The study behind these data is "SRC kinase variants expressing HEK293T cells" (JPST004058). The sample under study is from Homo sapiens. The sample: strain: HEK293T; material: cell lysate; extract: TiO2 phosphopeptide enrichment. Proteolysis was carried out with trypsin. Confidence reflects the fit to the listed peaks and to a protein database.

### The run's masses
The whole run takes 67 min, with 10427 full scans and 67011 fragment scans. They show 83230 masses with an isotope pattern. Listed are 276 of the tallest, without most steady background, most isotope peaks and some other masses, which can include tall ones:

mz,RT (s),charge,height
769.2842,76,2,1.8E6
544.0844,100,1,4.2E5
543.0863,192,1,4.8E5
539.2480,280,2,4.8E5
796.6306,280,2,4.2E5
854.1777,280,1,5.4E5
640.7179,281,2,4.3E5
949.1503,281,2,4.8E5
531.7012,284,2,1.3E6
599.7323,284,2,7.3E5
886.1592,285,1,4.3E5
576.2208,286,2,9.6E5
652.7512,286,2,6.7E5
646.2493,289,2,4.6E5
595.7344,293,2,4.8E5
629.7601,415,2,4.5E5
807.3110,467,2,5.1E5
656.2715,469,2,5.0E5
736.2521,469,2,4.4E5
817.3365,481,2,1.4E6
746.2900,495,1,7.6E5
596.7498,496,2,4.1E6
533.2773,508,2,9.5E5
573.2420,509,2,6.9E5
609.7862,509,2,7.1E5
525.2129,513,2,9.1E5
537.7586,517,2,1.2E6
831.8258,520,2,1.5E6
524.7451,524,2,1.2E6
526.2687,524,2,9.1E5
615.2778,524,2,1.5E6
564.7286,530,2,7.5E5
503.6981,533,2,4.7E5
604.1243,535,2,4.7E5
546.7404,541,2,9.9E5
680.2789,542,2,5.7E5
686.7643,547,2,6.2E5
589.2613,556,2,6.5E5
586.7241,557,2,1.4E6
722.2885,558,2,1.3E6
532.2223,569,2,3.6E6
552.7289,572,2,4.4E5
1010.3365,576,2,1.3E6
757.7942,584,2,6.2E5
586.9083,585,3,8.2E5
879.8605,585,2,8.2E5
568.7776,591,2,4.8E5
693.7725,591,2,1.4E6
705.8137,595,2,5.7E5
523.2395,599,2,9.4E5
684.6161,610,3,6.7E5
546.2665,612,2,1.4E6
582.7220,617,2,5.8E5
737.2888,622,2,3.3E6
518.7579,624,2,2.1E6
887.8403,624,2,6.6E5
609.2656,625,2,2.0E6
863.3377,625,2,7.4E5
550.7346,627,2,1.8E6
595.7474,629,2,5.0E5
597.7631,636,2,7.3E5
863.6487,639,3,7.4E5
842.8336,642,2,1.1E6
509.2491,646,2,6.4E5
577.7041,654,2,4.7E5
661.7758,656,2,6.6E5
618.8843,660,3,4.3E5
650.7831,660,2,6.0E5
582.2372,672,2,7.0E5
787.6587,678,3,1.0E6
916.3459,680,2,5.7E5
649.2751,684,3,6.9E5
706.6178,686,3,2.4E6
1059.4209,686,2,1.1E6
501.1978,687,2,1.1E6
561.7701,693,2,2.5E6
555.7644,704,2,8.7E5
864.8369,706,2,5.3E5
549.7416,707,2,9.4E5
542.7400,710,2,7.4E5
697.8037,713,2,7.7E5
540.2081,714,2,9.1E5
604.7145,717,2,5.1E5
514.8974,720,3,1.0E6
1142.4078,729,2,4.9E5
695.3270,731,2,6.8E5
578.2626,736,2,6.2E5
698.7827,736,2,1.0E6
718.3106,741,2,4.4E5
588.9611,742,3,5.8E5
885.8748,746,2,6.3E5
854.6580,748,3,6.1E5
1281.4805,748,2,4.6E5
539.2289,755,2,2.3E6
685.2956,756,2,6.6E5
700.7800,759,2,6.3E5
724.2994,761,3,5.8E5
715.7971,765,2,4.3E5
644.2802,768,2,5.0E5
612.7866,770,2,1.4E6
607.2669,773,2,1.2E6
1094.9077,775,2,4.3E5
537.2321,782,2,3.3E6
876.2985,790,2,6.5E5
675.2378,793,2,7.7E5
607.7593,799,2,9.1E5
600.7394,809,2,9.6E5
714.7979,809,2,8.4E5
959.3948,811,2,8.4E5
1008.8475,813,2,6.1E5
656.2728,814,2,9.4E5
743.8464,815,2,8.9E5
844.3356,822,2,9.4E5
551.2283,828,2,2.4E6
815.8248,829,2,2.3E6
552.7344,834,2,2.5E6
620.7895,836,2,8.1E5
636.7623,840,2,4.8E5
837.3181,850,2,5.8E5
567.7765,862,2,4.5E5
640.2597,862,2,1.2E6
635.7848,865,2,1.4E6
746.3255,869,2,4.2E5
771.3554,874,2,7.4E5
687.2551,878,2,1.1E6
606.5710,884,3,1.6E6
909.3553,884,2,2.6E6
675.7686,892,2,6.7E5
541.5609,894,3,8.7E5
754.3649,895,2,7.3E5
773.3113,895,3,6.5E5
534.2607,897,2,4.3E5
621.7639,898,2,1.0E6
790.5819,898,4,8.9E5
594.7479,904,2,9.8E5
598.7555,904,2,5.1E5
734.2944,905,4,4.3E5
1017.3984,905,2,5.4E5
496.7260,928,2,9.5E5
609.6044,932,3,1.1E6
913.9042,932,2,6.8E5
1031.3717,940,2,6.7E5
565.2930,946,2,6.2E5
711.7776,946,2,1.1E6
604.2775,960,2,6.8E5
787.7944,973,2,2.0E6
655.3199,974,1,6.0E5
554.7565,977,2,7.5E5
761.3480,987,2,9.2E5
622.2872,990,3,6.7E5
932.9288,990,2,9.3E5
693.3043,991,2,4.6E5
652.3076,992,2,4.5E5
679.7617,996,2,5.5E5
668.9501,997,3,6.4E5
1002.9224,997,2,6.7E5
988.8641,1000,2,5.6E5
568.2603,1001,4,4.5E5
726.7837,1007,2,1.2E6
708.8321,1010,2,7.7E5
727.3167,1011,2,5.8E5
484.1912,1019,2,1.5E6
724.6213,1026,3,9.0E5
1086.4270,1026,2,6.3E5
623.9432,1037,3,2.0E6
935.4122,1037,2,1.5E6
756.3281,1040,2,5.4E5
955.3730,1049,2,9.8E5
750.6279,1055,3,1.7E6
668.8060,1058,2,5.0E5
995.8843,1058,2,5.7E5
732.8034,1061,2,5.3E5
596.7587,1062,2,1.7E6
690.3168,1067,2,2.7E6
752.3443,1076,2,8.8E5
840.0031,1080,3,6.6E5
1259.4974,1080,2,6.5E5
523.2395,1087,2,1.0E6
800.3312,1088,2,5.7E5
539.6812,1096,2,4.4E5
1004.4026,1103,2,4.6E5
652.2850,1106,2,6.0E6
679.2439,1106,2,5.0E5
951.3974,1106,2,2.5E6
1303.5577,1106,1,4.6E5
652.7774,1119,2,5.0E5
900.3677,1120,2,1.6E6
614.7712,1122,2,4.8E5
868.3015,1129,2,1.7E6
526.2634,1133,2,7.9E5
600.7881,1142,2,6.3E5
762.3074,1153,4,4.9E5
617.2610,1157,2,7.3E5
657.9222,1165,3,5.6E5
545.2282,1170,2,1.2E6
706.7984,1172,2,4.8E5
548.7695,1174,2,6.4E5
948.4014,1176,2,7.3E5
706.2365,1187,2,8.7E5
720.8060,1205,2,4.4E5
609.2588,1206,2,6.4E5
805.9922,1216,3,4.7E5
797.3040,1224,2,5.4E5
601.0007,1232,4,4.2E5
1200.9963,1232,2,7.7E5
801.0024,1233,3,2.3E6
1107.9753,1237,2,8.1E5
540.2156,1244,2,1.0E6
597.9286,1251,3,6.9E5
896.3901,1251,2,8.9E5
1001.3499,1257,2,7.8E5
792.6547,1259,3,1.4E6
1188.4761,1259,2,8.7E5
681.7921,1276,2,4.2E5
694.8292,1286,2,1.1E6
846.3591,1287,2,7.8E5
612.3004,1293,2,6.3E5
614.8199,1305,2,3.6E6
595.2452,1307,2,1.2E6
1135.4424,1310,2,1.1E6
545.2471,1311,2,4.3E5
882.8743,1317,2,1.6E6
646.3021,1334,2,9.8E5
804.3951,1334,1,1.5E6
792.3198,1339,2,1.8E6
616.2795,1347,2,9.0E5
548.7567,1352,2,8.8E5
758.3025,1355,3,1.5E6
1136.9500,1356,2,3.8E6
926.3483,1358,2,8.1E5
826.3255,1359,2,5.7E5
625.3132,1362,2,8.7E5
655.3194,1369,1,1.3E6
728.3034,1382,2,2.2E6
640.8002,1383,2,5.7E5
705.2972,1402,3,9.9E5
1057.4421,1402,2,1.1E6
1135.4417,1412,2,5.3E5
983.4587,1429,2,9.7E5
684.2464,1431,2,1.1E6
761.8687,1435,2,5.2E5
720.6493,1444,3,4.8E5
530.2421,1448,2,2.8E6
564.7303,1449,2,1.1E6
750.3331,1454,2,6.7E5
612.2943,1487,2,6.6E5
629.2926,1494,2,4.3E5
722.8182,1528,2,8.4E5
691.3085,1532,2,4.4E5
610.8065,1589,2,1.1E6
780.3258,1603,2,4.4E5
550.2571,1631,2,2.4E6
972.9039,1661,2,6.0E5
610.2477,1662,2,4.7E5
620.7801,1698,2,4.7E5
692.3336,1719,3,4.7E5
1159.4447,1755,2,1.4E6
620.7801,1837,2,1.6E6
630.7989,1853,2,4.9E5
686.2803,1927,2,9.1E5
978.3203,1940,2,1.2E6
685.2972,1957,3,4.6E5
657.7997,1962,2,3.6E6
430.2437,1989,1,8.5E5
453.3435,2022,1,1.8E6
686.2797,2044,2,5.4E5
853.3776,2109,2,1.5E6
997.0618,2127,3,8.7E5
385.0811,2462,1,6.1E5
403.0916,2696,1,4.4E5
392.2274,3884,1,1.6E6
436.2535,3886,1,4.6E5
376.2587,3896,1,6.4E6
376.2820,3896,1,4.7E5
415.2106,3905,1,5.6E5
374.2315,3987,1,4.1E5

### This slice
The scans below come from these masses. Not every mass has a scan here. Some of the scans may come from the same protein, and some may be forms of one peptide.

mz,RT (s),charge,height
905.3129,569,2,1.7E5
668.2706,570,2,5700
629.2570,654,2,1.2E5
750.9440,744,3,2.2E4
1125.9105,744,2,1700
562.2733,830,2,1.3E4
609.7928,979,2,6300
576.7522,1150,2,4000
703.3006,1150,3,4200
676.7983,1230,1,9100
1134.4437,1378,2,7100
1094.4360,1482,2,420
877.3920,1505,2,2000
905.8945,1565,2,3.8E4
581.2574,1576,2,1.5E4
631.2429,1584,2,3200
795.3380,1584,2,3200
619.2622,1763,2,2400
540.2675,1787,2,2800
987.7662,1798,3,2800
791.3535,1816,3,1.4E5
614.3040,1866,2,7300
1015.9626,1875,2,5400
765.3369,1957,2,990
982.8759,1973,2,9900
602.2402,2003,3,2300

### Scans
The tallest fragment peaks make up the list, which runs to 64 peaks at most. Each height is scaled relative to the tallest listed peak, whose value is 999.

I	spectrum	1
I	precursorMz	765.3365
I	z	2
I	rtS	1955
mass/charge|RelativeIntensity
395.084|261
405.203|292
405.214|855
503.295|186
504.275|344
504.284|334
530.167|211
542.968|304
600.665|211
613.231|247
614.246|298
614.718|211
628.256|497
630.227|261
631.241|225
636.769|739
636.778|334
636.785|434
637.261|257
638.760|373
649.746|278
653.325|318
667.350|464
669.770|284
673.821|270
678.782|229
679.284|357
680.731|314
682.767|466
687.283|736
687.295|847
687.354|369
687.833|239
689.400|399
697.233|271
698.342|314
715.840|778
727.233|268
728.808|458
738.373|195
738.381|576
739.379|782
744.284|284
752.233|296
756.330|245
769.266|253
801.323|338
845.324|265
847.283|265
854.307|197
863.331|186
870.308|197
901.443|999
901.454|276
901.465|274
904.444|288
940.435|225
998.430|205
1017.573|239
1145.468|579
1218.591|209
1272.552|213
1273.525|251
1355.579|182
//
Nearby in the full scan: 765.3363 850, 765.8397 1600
Peptide: GVTQY[+79.9663]YAYVTER - 80%; alternatively GVT[+79.9663]QYYAYVTER - 20%
The fragments leave the site open.
Interpreted peaks under the best match: y3 405.214, y4 504.275, y9-NH3++ 628.256, y9++ 636.769, y5 667.350, y10-NH3++ 678.782, y10-NH3++ 13C 679.284, y10++ 687.295, y6 738.381, precursor-H2O++ 756.330, b7-H2O 845.324, b7 863.331, y7 901.443, y9 1272.552, b11 1355.579

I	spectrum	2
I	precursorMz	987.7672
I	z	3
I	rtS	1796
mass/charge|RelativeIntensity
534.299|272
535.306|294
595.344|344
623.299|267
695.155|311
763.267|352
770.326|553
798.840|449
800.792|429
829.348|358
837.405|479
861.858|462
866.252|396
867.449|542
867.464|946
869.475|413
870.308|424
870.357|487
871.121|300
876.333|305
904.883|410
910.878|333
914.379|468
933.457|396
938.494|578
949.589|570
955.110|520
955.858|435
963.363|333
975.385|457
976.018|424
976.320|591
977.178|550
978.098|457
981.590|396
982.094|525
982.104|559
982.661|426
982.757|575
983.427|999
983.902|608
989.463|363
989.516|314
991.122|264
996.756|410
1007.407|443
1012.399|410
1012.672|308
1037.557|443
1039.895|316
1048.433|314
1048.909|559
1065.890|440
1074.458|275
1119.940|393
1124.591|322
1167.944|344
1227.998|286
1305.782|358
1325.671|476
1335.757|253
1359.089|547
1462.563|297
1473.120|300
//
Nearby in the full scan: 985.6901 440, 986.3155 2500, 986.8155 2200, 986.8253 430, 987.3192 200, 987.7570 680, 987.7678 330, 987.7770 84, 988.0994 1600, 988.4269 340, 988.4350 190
Peptide: LTRY[+79.9663]SQGDDDGSSSSGGSSVAGSQSTLFK - 40%; alternatively LTRYS[+79.9663]QGDDDGSSSSGGSSVAGSQSTLFK - 25%; alternatively LTRYSQGDDDGS[+79.9663]SSSGGSSVAGSQSTLFK - 5%; alternatively LTRYSQGDDDGSS[+79.9663]SSGGSSVAGSQSTLFK - 5%
The fragments leave the site open.
Interpreted peaks under the best match: y5 595.344, b6 829.348, y18++ 837.405, y8 867.464, y9 938.494, precursor-H3PO4+++ 955.110, precursor-NH3+++ 982.094, b20++ 1012.399, y10 1037.557, b23++ 1119.940, y11 1124.591, y14 1325.671, b13 1462.563

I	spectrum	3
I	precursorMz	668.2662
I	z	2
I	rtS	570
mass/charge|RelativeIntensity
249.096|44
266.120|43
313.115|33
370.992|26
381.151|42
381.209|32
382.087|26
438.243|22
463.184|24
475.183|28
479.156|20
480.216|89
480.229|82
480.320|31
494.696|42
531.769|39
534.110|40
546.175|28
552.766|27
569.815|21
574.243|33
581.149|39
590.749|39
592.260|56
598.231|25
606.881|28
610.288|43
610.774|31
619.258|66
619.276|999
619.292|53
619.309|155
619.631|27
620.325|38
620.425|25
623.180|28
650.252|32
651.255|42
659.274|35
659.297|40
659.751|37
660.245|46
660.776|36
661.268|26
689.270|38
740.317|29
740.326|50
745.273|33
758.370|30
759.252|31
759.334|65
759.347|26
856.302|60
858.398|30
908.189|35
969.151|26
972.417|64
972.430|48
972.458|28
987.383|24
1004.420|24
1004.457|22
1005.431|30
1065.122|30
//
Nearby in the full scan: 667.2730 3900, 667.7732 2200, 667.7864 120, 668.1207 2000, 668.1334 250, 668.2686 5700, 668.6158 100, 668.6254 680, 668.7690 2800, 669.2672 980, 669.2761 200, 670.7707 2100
Peptide: HQDVPS[+79.9663]QDDSK - 50%; alternatively HQDVPSQDDS[+79.9663]K - 50%
The fragments leave the site open.
Interpreted peaks under the best match: b2-NH3 249.096, b2 266.120, b3 381.151, b4-NH3 463.184, b4 480.216, y5-H2O 574.243, y5 592.260, precursor-H3PO4++ 619.276, precursor-NH3++ 659.751, y6-H3PO4 661.268, y6 759.252, y7 856.302, y9-H3PO4 972.430, b9-H3PO4 1004.420, b9-H3PO4 13C 1005.431

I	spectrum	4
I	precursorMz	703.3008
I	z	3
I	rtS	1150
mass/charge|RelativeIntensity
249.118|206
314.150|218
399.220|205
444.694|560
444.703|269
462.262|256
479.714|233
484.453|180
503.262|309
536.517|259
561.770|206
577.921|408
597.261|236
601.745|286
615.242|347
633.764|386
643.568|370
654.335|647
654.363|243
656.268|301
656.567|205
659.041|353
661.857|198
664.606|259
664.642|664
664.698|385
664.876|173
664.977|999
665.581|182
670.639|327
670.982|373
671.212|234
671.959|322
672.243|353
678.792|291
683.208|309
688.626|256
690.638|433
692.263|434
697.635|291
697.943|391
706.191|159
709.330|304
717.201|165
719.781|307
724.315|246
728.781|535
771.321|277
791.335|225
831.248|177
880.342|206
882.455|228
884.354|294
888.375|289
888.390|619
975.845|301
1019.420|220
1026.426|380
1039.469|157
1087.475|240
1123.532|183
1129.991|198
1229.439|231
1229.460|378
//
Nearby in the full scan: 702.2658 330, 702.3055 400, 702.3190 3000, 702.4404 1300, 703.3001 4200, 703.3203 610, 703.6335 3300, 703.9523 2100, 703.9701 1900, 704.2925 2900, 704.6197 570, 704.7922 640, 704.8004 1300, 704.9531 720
Peptide: FIHQQPQS[+79.9663]SSPVY[+79.9663]GSSAK - 35%; alternatively FIHQQPQSSS[+79.9663]PVY[+79.9663]GSSAK - 30%; alternatively FIHQQPQSS[+79.9663]SPVY[+79.9663]GSSAK - 20%
The fragments leave the site open.
Interpreted peaks under the best match: y8++ 444.694, b10-H3PO4++ 561.770, b10-H2O++ 601.745, b5 654.335, precursor-H3PO4+++ 670.639, y13-H3PO4++ 678.792, y6 692.263, precursor-NH3+++ 697.635, y7 791.335, y8 888.390, y11 1229.439

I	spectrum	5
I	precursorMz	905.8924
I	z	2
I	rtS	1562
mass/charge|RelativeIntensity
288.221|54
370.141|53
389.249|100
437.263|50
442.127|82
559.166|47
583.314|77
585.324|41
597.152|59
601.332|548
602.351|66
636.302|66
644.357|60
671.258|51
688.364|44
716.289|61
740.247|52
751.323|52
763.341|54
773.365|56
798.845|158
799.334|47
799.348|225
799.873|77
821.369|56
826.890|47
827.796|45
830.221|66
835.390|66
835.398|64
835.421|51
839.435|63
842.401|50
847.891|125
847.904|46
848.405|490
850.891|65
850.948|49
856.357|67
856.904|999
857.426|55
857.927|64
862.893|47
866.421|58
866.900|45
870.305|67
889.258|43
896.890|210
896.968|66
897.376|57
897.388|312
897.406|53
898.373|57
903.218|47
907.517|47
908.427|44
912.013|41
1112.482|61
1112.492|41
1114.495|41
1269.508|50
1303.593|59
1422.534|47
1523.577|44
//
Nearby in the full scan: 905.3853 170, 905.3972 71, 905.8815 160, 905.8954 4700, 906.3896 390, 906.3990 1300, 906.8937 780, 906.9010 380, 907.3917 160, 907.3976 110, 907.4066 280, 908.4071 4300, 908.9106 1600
Peptide: VDNLTY[+79.9663]RTS[+79.9663]PDTLR - 40%; alternatively VDNLT[+79.9663]Y[+79.9663]RTSPDTLR - 15%; alternatively VDNLTY[+79.9663]RT[+79.9663]SPDTLR - 10%; alternatively VDNLT[+79.9663]YRTS[+79.9663]PDTLR - 10%
The fragments leave the site open.
Interpreted peaks under the best match: y3 389.249, y5-H2O 583.314, y5 601.332, y12++ 798.845, y12++ 13C 799.348, y13++ 856.357, precursor-H3PO4++ 856.904, precursor-H2O++ 896.890, precursor-NH3++ 897.376, precursor-H2O++ 13C 897.388, b9-H3PO4 1112.482, b11 1422.534, b12 1523.577

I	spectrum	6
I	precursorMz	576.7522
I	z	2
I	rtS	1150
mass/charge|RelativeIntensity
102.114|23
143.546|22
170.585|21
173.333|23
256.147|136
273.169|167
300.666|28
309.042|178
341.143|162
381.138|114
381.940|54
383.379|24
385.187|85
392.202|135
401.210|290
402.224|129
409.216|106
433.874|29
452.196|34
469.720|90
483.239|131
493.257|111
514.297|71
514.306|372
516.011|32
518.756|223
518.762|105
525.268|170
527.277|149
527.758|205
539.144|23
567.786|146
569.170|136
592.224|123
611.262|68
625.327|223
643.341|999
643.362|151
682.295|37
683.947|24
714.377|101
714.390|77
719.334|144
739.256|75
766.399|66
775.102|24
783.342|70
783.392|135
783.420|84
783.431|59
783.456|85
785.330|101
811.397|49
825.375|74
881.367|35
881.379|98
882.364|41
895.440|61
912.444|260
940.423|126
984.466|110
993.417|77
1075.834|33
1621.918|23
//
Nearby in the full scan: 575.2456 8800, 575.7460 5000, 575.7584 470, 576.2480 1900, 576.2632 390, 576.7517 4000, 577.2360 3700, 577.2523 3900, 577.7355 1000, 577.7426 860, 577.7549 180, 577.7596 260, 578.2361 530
Peptide: AAES[+79.9663]AEIEPR - 99%
Interpreted peaks: b4-H3PO4 341.143, y7-H3PO4++ 392.202, y3 401.210, y4 514.297, precursor-H3PO4++ 527.758, y5-H2O 625.327, y5 643.341, y6 714.377, b8-H3PO4 783.342, y7-H3PO4 783.392, y7 881.379, y8-H3PO4 912.444

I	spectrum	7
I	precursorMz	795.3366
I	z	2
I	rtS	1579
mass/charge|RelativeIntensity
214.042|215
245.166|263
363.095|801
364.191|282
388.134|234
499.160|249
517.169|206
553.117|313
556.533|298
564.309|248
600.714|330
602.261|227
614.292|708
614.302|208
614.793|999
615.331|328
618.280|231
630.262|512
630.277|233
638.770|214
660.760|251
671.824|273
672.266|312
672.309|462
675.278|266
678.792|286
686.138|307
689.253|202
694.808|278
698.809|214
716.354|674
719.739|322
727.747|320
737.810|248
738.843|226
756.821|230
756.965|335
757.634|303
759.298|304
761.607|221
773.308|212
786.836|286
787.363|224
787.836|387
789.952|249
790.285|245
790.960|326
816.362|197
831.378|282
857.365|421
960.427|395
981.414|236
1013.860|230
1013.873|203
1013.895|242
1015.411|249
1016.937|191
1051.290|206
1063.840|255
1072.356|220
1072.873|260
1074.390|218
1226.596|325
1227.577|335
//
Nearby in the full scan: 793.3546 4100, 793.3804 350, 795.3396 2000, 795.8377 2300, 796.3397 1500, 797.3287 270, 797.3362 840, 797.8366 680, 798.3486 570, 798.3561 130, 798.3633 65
Peptide: SC[+57.0215]DPGLEDPC[+57.0215]GLNR - 90%
Interpreted peaks: b3 363.095, b5-H2O 499.160, b5 517.169, y5-NH3 602.261, y11++ 614.292, y11++ 13C 614.793, b6 630.262, y6 716.354, b7 759.298, precursor-NH3++ 786.836, y7 831.378, y8 960.427, y11 1227.577

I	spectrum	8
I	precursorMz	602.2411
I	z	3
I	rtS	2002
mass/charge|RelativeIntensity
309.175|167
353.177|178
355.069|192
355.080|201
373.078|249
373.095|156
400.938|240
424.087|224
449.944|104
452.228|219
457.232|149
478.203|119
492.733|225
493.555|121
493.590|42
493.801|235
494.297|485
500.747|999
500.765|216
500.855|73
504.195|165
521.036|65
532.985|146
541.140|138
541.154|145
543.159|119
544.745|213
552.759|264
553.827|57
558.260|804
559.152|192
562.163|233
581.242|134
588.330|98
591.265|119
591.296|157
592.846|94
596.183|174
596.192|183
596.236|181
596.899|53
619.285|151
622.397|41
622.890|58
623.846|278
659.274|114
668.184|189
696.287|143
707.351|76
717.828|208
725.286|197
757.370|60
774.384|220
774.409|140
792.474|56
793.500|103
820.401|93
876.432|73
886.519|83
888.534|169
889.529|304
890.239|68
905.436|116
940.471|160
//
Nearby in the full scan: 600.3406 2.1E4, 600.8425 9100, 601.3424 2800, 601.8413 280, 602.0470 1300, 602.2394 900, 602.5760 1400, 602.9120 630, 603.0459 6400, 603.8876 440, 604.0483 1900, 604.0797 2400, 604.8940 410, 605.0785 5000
Peptide: EY[+79.9663]WMDPEGEMKPGR - 99%
Interpreted peaks: b2-H2O 355.069, b2 373.078, y8++ 452.228, y9++ 500.747, b3-H2O 541.154, y10++ 558.260, b3 559.152, y5 588.330, precursor-H2O+++ 596.236, y7-NH3 757.370, y7 774.384

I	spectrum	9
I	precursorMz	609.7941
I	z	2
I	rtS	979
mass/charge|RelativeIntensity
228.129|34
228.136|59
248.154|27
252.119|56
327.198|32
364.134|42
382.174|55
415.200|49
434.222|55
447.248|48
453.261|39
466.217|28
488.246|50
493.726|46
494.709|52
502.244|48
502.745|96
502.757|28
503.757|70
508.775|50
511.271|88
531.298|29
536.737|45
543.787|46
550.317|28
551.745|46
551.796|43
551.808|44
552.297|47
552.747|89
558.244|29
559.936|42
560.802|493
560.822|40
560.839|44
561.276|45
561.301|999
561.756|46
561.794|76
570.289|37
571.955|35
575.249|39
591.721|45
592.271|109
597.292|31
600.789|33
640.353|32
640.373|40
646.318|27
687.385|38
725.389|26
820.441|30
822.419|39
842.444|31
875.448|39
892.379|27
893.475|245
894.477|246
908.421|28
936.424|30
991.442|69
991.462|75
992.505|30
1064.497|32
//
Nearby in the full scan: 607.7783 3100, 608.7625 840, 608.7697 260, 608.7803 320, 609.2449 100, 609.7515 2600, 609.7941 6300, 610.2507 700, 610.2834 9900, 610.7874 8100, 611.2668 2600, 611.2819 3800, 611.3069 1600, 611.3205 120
Peptide: VQVS[+79.9663]YKGETK - 99%
Interpreted peaks: b2 228.136, b3 327.198, y4 434.222, y8-H3PO4++ 447.248, y9-H3PO4++ 511.271, b9++ 536.737, y9-NH3++ 551.745, precursor-H3PO4++ 560.802, precursor-H2O++ 600.789, b6-H3PO4 687.385, y6 725.389, y7 892.379, y8-H3PO4 893.475, y8-H3PO4 13C 894.477, y8 991.442

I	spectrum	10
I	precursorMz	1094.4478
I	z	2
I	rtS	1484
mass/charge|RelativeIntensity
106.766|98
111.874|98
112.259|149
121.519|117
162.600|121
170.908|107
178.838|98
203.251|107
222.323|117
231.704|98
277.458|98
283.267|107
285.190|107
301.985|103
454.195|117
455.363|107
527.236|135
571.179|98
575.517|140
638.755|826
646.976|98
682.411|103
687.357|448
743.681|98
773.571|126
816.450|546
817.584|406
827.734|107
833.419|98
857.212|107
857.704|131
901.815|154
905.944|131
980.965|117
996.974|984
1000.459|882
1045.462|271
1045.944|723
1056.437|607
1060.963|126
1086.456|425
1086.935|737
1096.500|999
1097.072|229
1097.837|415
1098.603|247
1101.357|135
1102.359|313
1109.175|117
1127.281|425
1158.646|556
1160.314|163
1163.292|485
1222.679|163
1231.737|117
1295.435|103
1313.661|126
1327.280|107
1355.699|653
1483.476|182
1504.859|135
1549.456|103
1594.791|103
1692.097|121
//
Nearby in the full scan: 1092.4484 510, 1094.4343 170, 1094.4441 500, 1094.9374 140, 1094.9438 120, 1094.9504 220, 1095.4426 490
Peptide: T[+79.9663]EC[+57.0215]C[+57.0215]SDAGDSPLKPVSC[+57.0215]PK - 60%
Interpreted peaks: y6 687.357, precursor-H3PO4++ 1045.462, b10 1163.292, y13 1355.699

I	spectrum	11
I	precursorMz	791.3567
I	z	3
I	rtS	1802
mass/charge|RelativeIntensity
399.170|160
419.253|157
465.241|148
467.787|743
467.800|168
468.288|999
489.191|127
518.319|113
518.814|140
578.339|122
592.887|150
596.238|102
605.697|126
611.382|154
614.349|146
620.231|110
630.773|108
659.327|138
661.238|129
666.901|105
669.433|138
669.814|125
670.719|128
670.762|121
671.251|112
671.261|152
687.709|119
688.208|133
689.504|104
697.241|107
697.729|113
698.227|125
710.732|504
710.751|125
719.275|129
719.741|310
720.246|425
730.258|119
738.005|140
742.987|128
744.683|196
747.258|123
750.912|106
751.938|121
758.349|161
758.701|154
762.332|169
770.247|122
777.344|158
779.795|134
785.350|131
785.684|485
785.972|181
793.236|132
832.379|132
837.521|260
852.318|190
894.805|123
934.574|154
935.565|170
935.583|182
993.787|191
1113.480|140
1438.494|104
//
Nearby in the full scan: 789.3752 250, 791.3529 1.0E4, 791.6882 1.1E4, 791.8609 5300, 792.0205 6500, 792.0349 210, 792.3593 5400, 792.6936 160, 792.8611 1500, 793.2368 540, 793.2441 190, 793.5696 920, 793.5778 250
Peptide: KRESES[+79.9663]ES[+79.9663]DETPPAAPQLIK - 35%; alternatively KRES[+79.9663]ESES[+79.9663]DETPPAAPQLIK - 30%; alternatively KRES[+79.9663]ES[+79.9663]ESDETPPAAPQLIK - 20%
The fragments leave the site open.
Interpreted peaks under the best match: b6++ 399.170, y9++ 467.787, y10++ 518.319, b10-H3PO4++ 620.231, y6 669.433, b11-H3PO4++ 670.762, b11-H3PO4++ 13C 671.261, b11-H2O++ 710.732, b12-H3PO4++ 719.275, b11++ 719.741, b11++ 13C 720.246, precursor-H3PO4+++ 758.701, precursor-H2O+++ 785.350, precursor-NH3+++ 785.684, y8 837.521, b14++ 852.318, y9 934.574, y9 13C 935.583, b19++ 1113.480, b11 1438.494

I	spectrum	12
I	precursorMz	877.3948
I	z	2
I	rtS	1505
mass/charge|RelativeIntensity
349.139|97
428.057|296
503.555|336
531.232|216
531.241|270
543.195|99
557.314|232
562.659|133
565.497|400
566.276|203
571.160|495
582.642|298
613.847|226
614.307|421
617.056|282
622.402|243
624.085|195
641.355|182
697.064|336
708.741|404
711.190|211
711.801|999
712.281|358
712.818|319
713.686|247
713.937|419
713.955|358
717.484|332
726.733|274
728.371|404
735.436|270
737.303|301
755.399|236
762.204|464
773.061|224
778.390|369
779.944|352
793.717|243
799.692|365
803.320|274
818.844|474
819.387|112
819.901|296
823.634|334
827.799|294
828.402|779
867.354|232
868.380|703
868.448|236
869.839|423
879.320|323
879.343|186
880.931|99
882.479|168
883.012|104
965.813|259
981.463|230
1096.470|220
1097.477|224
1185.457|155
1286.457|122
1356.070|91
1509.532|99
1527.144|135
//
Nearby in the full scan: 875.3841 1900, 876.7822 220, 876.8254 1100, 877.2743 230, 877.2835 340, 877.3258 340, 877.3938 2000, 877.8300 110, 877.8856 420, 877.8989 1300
Peptide: EDNTVVDIGSS[+79.9663]PERR - 75%; alternatively EDNTVVDIGS[+79.9663]SPERR - 10%
The fragments leave the site open.
Interpreted peaks under the best match: y4 557.314, precursor-H3PO4++ 828.402, y7 868.380, y8 981.463, y9 1096.470, y9 13C 1097.477

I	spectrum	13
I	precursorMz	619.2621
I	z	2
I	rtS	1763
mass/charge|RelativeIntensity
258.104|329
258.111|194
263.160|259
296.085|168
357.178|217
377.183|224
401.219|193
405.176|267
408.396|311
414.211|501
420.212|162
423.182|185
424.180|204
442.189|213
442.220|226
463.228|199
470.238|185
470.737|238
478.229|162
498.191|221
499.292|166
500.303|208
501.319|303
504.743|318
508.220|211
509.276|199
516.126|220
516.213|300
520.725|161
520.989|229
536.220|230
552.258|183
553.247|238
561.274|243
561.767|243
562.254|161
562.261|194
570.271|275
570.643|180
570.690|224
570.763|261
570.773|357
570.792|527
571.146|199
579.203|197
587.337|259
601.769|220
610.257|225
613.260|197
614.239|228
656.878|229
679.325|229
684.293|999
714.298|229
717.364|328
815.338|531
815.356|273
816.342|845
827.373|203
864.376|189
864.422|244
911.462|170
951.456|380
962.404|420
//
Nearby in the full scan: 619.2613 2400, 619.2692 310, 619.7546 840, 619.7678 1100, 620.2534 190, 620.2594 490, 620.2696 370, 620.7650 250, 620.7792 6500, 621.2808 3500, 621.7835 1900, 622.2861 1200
Peptide: STSFMSVSPS[+79.9663]K - 75%; alternatively STSFMSVS[+79.9663]PSK - 20%
The fragments leave the site open.
Interpreted peaks under the best match: b3-H2O 258.111, b4-H2O 405.176, b4 423.182, y4 498.191, y5-H3PO4 499.292, y9-H2O++ 516.213, b5-H2O 536.220, precursor-H3PO4++ 570.271, precursor-H2O++ 610.257, y6 684.293, y7-H3PO4 717.364, y7 815.338, b8 827.373, y8-H3PO4 864.422, y9-H3PO4 951.456, y8 962.404

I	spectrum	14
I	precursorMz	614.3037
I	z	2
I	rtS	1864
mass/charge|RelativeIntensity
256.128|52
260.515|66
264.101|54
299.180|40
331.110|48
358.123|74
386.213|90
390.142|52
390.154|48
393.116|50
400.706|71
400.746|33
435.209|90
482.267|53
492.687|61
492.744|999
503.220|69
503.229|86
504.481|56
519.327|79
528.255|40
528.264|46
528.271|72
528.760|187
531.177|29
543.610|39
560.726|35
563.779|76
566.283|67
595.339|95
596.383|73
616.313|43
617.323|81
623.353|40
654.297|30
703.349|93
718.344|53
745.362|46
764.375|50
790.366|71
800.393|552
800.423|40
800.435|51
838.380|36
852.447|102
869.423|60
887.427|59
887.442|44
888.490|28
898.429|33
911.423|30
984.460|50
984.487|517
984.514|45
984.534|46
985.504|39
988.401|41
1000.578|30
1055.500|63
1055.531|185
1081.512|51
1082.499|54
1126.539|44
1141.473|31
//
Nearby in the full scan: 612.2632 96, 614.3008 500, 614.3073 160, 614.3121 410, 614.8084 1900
Peptide: TAAPSPSLLY[+79.9663]K - 99%
Interpreted peaks: internal-APS 256.128, y2 390.142, y6++ 400.706, y7-H2O++ 435.209, y8++ 492.744, y3 503.229, y9++ 528.264, y10++ 563.779, y4 616.313, internal-PSLLY[+79.9663] 654.297, y5 703.349, y6 800.393, y7-H2O 869.423, y7 887.427, y8 984.487, y9 1055.531, b10 1081.512, y10 1126.539

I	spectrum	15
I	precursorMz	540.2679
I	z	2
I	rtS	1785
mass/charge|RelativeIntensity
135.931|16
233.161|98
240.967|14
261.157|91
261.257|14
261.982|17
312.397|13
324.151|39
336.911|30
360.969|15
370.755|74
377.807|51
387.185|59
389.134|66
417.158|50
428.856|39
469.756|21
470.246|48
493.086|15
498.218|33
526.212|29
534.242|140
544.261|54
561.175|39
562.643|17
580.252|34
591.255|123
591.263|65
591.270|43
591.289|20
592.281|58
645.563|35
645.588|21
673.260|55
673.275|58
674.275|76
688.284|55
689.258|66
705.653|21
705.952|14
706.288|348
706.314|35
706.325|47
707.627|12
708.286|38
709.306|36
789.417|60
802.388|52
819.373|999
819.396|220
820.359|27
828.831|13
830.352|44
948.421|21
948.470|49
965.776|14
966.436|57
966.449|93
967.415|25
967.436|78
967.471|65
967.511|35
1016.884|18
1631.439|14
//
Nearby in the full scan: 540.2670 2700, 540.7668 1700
Peptide: LFLDGEEEK - 99%
Interpreted peaks: a2 233.161, b2 261.157, y3-H2O 387.185, y4 534.242, y5 591.263, y6-H2O 688.284, y6-NH3 689.258, y6 706.288, y7 819.373, y8-H2O 948.421, y8 966.436

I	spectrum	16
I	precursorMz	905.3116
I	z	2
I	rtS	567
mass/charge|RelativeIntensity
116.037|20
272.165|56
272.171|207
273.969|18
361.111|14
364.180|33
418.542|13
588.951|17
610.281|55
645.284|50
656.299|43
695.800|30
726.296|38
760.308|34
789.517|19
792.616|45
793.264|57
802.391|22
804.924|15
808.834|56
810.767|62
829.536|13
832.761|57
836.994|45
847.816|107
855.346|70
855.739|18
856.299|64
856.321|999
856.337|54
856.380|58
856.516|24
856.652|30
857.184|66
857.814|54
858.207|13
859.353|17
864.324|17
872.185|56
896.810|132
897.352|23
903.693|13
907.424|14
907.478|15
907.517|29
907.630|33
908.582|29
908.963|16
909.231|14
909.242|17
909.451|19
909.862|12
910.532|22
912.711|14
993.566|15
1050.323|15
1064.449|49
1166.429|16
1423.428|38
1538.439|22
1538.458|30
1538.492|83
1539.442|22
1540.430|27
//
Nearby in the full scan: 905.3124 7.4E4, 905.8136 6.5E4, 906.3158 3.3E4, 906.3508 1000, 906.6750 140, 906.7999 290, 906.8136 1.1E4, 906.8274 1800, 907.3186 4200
Peptide: HSS[+79.9663]PHQS[+79.9663]EDEEDPR - 85%; alternatively HS[+79.9663]SPHQS[+79.9663]EDEEDPR - 5%
The fragments leave the site open.
Interpreted peaks under the best match: y2 272.171, y5 645.284, b6-H3PO4 656.299, y6 760.308, y12++ 793.264, precursor-H3PO4++ 856.321, precursor-NH3++ 896.810, b8 1050.323, b11 1423.428, b12 1538.439, b12 13C 1539.442

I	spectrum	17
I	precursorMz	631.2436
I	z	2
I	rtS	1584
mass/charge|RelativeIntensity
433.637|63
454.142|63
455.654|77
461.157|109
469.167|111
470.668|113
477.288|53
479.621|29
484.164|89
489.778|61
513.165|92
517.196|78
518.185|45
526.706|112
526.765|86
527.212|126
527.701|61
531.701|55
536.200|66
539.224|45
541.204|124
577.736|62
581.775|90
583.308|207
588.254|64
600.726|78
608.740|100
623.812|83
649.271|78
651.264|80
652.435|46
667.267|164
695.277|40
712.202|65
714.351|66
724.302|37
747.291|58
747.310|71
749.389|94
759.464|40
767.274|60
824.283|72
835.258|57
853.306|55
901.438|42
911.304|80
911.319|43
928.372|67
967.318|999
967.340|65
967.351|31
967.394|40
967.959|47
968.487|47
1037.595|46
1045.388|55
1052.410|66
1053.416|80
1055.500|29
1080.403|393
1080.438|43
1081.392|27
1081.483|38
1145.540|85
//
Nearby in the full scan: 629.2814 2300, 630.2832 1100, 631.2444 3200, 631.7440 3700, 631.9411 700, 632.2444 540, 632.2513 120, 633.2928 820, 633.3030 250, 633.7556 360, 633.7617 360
Peptide: DSHEPTY[+79.9663]GIY - 95%
Interpreted peaks: b7++ 455.654, b4 469.167, b8++ 484.164, b9-H2O++ 531.701, b6 667.267, b8 967.318, a9 1052.410, a9 13C 1053.416, b9 1080.403

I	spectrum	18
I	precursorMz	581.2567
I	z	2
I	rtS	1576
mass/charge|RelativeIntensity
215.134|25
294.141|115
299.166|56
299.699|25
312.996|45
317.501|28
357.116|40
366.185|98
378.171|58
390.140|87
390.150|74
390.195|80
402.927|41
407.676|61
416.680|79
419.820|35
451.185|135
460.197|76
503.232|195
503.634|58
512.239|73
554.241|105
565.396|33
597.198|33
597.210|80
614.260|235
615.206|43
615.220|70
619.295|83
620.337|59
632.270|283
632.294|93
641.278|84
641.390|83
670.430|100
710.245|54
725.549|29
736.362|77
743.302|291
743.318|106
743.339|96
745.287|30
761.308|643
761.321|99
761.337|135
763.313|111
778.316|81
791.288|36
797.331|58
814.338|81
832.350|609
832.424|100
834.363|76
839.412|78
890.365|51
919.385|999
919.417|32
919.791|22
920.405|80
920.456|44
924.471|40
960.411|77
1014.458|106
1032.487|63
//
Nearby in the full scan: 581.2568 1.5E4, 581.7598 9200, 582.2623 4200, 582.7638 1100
Peptide: ELSAEELY[+79.9663]K - 99%
Interpreted peaks: y2 390.140, y6-H2O++ 407.676, y6++ 416.680, y7-H2O++ 451.185, y7++ 460.197, y3 503.232, b5-H2O 512.239, y4-H2O 614.260, internal-EELY[+79.9663] 615.206, y4 632.270, b6-H2O 641.278, y5-H2O 743.302, y5 761.308, y6-H2O 814.338, y6 832.350, y7 919.385, y8-H2O 1014.458

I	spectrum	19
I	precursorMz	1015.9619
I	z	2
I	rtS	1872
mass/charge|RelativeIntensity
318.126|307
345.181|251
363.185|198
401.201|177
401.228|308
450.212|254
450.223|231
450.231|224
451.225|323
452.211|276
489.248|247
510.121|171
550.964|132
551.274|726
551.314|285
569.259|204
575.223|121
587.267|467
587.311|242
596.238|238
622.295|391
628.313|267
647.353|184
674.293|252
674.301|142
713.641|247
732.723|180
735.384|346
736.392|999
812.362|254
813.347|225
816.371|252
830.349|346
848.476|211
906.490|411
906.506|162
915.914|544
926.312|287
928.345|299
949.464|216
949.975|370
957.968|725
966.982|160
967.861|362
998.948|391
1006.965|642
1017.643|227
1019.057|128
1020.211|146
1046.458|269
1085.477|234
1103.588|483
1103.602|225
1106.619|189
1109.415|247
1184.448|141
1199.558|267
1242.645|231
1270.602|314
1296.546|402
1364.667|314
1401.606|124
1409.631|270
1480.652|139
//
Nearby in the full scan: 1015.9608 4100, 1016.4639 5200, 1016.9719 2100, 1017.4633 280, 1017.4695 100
Peptide: VTAEADSSS[+79.9663]PTGILATSESK - 90%; alternatively VTAEADSS[+79.9663]SPTGILATSESK - 10%
The fragments leave the site open.
Interpreted peaks under the best match: y3-H2O 345.181, y3 363.185, b4 401.201, y4 450.223, y5 551.274, b6-H2O 569.259, b6 587.267, y6 622.295, b7 674.301, y7 735.384, b9-H3PO4 830.349, y8 848.476, y18++ 915.914, b9 928.345, precursor-H3PO4++ 966.982, precursor-H2O++ 1006.965, b12-H3PO4 1085.477, y11 1103.588, y12 1270.602, b13 1296.546, b14 1409.631, b15 1480.652

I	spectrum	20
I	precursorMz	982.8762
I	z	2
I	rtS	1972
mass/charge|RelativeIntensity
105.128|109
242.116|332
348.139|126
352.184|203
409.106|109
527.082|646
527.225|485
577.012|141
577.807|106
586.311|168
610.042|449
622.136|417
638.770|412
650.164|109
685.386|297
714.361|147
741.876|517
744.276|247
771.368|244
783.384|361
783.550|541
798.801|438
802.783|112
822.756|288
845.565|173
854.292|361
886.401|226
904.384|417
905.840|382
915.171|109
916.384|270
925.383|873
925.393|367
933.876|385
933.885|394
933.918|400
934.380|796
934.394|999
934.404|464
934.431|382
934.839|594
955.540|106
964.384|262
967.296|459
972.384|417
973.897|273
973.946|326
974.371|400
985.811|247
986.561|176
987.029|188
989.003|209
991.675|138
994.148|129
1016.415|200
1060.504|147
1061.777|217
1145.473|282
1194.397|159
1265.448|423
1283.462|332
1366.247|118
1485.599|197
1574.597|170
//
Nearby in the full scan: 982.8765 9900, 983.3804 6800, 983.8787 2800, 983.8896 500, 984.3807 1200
Peptide: GPSS[+79.9663]EGPEEEDGEGFSFK - 85%
Interpreted peaks: b3 242.116, b4 409.106, y7 771.368, y8 886.401, y16++ 905.840, precursor-H3PO4++ 933.885, precursor-H3PO4++ 13C 934.380, precursor-NH3++ 974.371, b11 1194.397

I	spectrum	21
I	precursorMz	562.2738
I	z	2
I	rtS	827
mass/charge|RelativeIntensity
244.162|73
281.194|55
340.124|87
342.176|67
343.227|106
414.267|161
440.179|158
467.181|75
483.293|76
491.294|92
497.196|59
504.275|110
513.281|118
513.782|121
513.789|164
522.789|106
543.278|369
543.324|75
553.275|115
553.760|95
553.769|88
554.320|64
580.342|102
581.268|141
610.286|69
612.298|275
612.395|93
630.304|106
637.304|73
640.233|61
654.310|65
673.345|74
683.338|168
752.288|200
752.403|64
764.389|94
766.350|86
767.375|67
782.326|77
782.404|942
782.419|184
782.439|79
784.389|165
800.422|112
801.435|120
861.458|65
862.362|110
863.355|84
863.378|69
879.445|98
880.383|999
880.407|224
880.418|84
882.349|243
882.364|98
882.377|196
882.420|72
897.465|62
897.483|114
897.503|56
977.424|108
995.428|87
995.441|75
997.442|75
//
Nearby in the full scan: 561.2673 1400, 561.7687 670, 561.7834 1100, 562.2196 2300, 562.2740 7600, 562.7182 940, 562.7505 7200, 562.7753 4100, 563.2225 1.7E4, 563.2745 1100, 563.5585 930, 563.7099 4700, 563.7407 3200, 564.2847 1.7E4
Peptide: KLTAS[+79.9663]PSDPK - 98%
Interpreted peaks: y2 244.162, y7-H3PO4++ 342.176, b4 414.267, b5-H3PO4 483.293, precursor-H3PO4++ 513.281, precursor-H3PO4++ 13C 513.782, y5 543.278, precursor-H2O++ 553.275, precursor-NH3++ 553.760, b6-H3PO4 580.342, b5 581.268, y6-H3PO4 612.298, y7-H3PO4 683.338, b8-H3PO4 782.404, y8-H3PO4 784.389, b8-H2O 862.362, b8-NH3 863.355, b9-H3PO4 879.445, b8 880.383, y8 882.364, y9-H3PO4 897.465, b9 977.424, y9 995.441

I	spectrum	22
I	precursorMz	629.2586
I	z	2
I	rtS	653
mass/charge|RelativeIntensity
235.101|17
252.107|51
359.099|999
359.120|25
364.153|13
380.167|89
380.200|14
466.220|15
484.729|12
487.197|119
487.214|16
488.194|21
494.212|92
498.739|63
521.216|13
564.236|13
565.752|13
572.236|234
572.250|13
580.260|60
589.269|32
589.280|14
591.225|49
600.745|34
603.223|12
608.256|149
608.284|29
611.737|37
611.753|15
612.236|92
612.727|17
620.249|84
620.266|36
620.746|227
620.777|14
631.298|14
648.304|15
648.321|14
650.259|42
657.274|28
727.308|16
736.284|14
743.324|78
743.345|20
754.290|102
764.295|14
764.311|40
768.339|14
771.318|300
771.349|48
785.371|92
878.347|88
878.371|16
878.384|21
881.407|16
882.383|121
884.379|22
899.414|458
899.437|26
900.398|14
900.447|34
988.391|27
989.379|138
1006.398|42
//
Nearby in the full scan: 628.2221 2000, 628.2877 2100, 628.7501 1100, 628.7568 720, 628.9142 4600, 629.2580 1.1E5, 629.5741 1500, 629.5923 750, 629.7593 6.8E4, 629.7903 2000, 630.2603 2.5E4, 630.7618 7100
Peptide: GGHQNNYKPY[+79.9663] - 99%
Interpreted peaks: b3 252.107, y2 359.099, b4 380.167, a5 466.220, y3 487.197, b5 494.212, b9++ 498.739, y8++ 572.236, a6 580.260, b6-NH3 591.225, y9++ 600.745, b6 608.256, precursor-H2O++ 620.249, precursor-NH3++ 620.746, y4 650.259, a7 743.324, b7-NH3 754.290, y5 764.295, b7 771.318, y6 878.347, b8-H2O 881.407, b8-NH3 882.383, b8 899.414, y7-NH3 989.379, y7 1006.398

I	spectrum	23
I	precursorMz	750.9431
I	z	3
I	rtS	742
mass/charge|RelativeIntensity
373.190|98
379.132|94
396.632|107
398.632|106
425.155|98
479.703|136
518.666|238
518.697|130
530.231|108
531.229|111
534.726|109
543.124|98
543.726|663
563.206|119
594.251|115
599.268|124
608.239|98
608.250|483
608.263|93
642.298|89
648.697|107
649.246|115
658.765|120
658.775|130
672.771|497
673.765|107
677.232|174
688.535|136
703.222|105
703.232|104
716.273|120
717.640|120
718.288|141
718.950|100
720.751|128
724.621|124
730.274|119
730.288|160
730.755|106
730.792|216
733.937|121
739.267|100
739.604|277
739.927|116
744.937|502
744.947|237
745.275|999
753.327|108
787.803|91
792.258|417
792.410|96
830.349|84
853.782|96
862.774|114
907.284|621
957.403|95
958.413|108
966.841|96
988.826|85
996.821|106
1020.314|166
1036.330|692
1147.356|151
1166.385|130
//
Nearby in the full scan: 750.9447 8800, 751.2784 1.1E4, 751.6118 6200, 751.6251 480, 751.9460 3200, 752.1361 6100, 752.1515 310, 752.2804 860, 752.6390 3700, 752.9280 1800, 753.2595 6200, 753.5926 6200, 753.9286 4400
Peptide: KFNHDGEEEEEDDDY[+79.9663]GSR - 99%
Interpreted peaks: b3-NH3 373.190, y6++ 396.632, y8++ 518.666, b9-H2O++ 534.726, b9++ 543.726, b10++ 608.250, b5 642.298, b11++ 672.771, y5 677.232, y11-H2O++ 703.222, precursor-H3PO4+++ 718.288, b12++ 730.288, b12++ 13C 730.792, precursor-H2O+++ 744.937, precursor-NH3+++ 745.275, b13++ 787.803, y6 792.258, y14-H2O++ 853.782, y14++ 862.774, y7 907.284, b8 957.403, b8 13C 958.413, b15++ 966.841, y8 1036.330, y9-H2O 1147.356

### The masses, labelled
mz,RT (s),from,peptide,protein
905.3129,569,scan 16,HSS[+79.9663]PHQS[+79.9663]EDEEDPR (site uncertain),GYS1
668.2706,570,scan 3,HQDVPS[+79.9663]QDDSK (site uncertain),AASDHPPT
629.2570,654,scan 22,GGHQNNYKPY[+79.9663],HNRNPAB (or a close relative)
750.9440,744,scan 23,KFNHDGEEEEEDDDY[+79.9663]GSR,ZC3H14
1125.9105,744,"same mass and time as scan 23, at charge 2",KFNHDGEEEEEDDDY[+79.9663]GSR,ZC3H14
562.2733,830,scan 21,KLTAS[+79.9663]PSDPK,ASXL2
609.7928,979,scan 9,VQVS[+79.9663]YKGETK,HSPA1A
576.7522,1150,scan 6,AAES[+79.9663]AEIEPR,RAD18
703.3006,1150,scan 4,FIHQQPQS[+79.9663]SSPVY[+79.9663]GSSAK (site uncertain),PXN
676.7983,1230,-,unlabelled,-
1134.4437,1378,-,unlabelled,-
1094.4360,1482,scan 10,T[+79.9663]EC[+57.0215]C[+57.0215]SDAGDSPLKPVSC[+57.0215]PK (uncertain),"CCDC138, if the peptide is right"
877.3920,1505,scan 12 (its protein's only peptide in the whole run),EDNTVVDIGSS[+79.9663]PERR (site uncertain),ZNF875 (rests on one peptide)
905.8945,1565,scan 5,VDNLTY[+79.9663]RTS[+79.9663]PDTLR (only a guess),"SRSF2, if the peptide is right"
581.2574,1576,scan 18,ELSAEELY[+79.9663]K,EIF4G3
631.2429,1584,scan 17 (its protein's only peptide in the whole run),DSHEPTY[+79.9663]GIY,MRPL38 (rests on one peptide)
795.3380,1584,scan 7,SC[+57.0215]DPGLEDPC[+57.0215]GLNR,XPO5
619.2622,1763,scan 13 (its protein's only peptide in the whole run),STSFMSVSPS[+79.9663]K (site uncertain),DEPTOR (rests on one peptide)
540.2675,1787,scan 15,LFLDGEEEK,AASDHPPT
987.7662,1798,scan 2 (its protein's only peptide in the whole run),LTRY[+79.9663]SQGDDDGSSSSGGSSVAGSQSTLFK (only a guess),"SUN2, if the peptide is right (rests on one peptide)"
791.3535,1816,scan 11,KRESES[+79.9663]ES[+79.9663]DETPPAAPQLIK (site uncertain),DKC1
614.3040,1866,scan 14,TAAPSPSLLY[+79.9663]K,DIDO1
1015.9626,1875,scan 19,VTAEADSSS[+79.9663]PTGILATSESK (site uncertain),SHTN1
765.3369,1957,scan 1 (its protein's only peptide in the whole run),GVTQY[+79.9663]YAYVTER (site uncertain),DDX6 (rests on one peptide)
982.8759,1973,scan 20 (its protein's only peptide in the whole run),GPSS[+79.9663]EGPEEEDGEGFSFK,MXRA7 (rests on one peptide)
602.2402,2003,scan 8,EY[+79.9663]WMDPEGEMKPGR,SUB1

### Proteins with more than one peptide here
- Scans 3 and 15: 2 peptides of L-aminoadipate-semialdehyde dehydrogenase-phosphopantetheinyl transferase (AASDHPPT, Q9NRN7). These scans cover residues 218-226 and 253-263 of its 309 residues.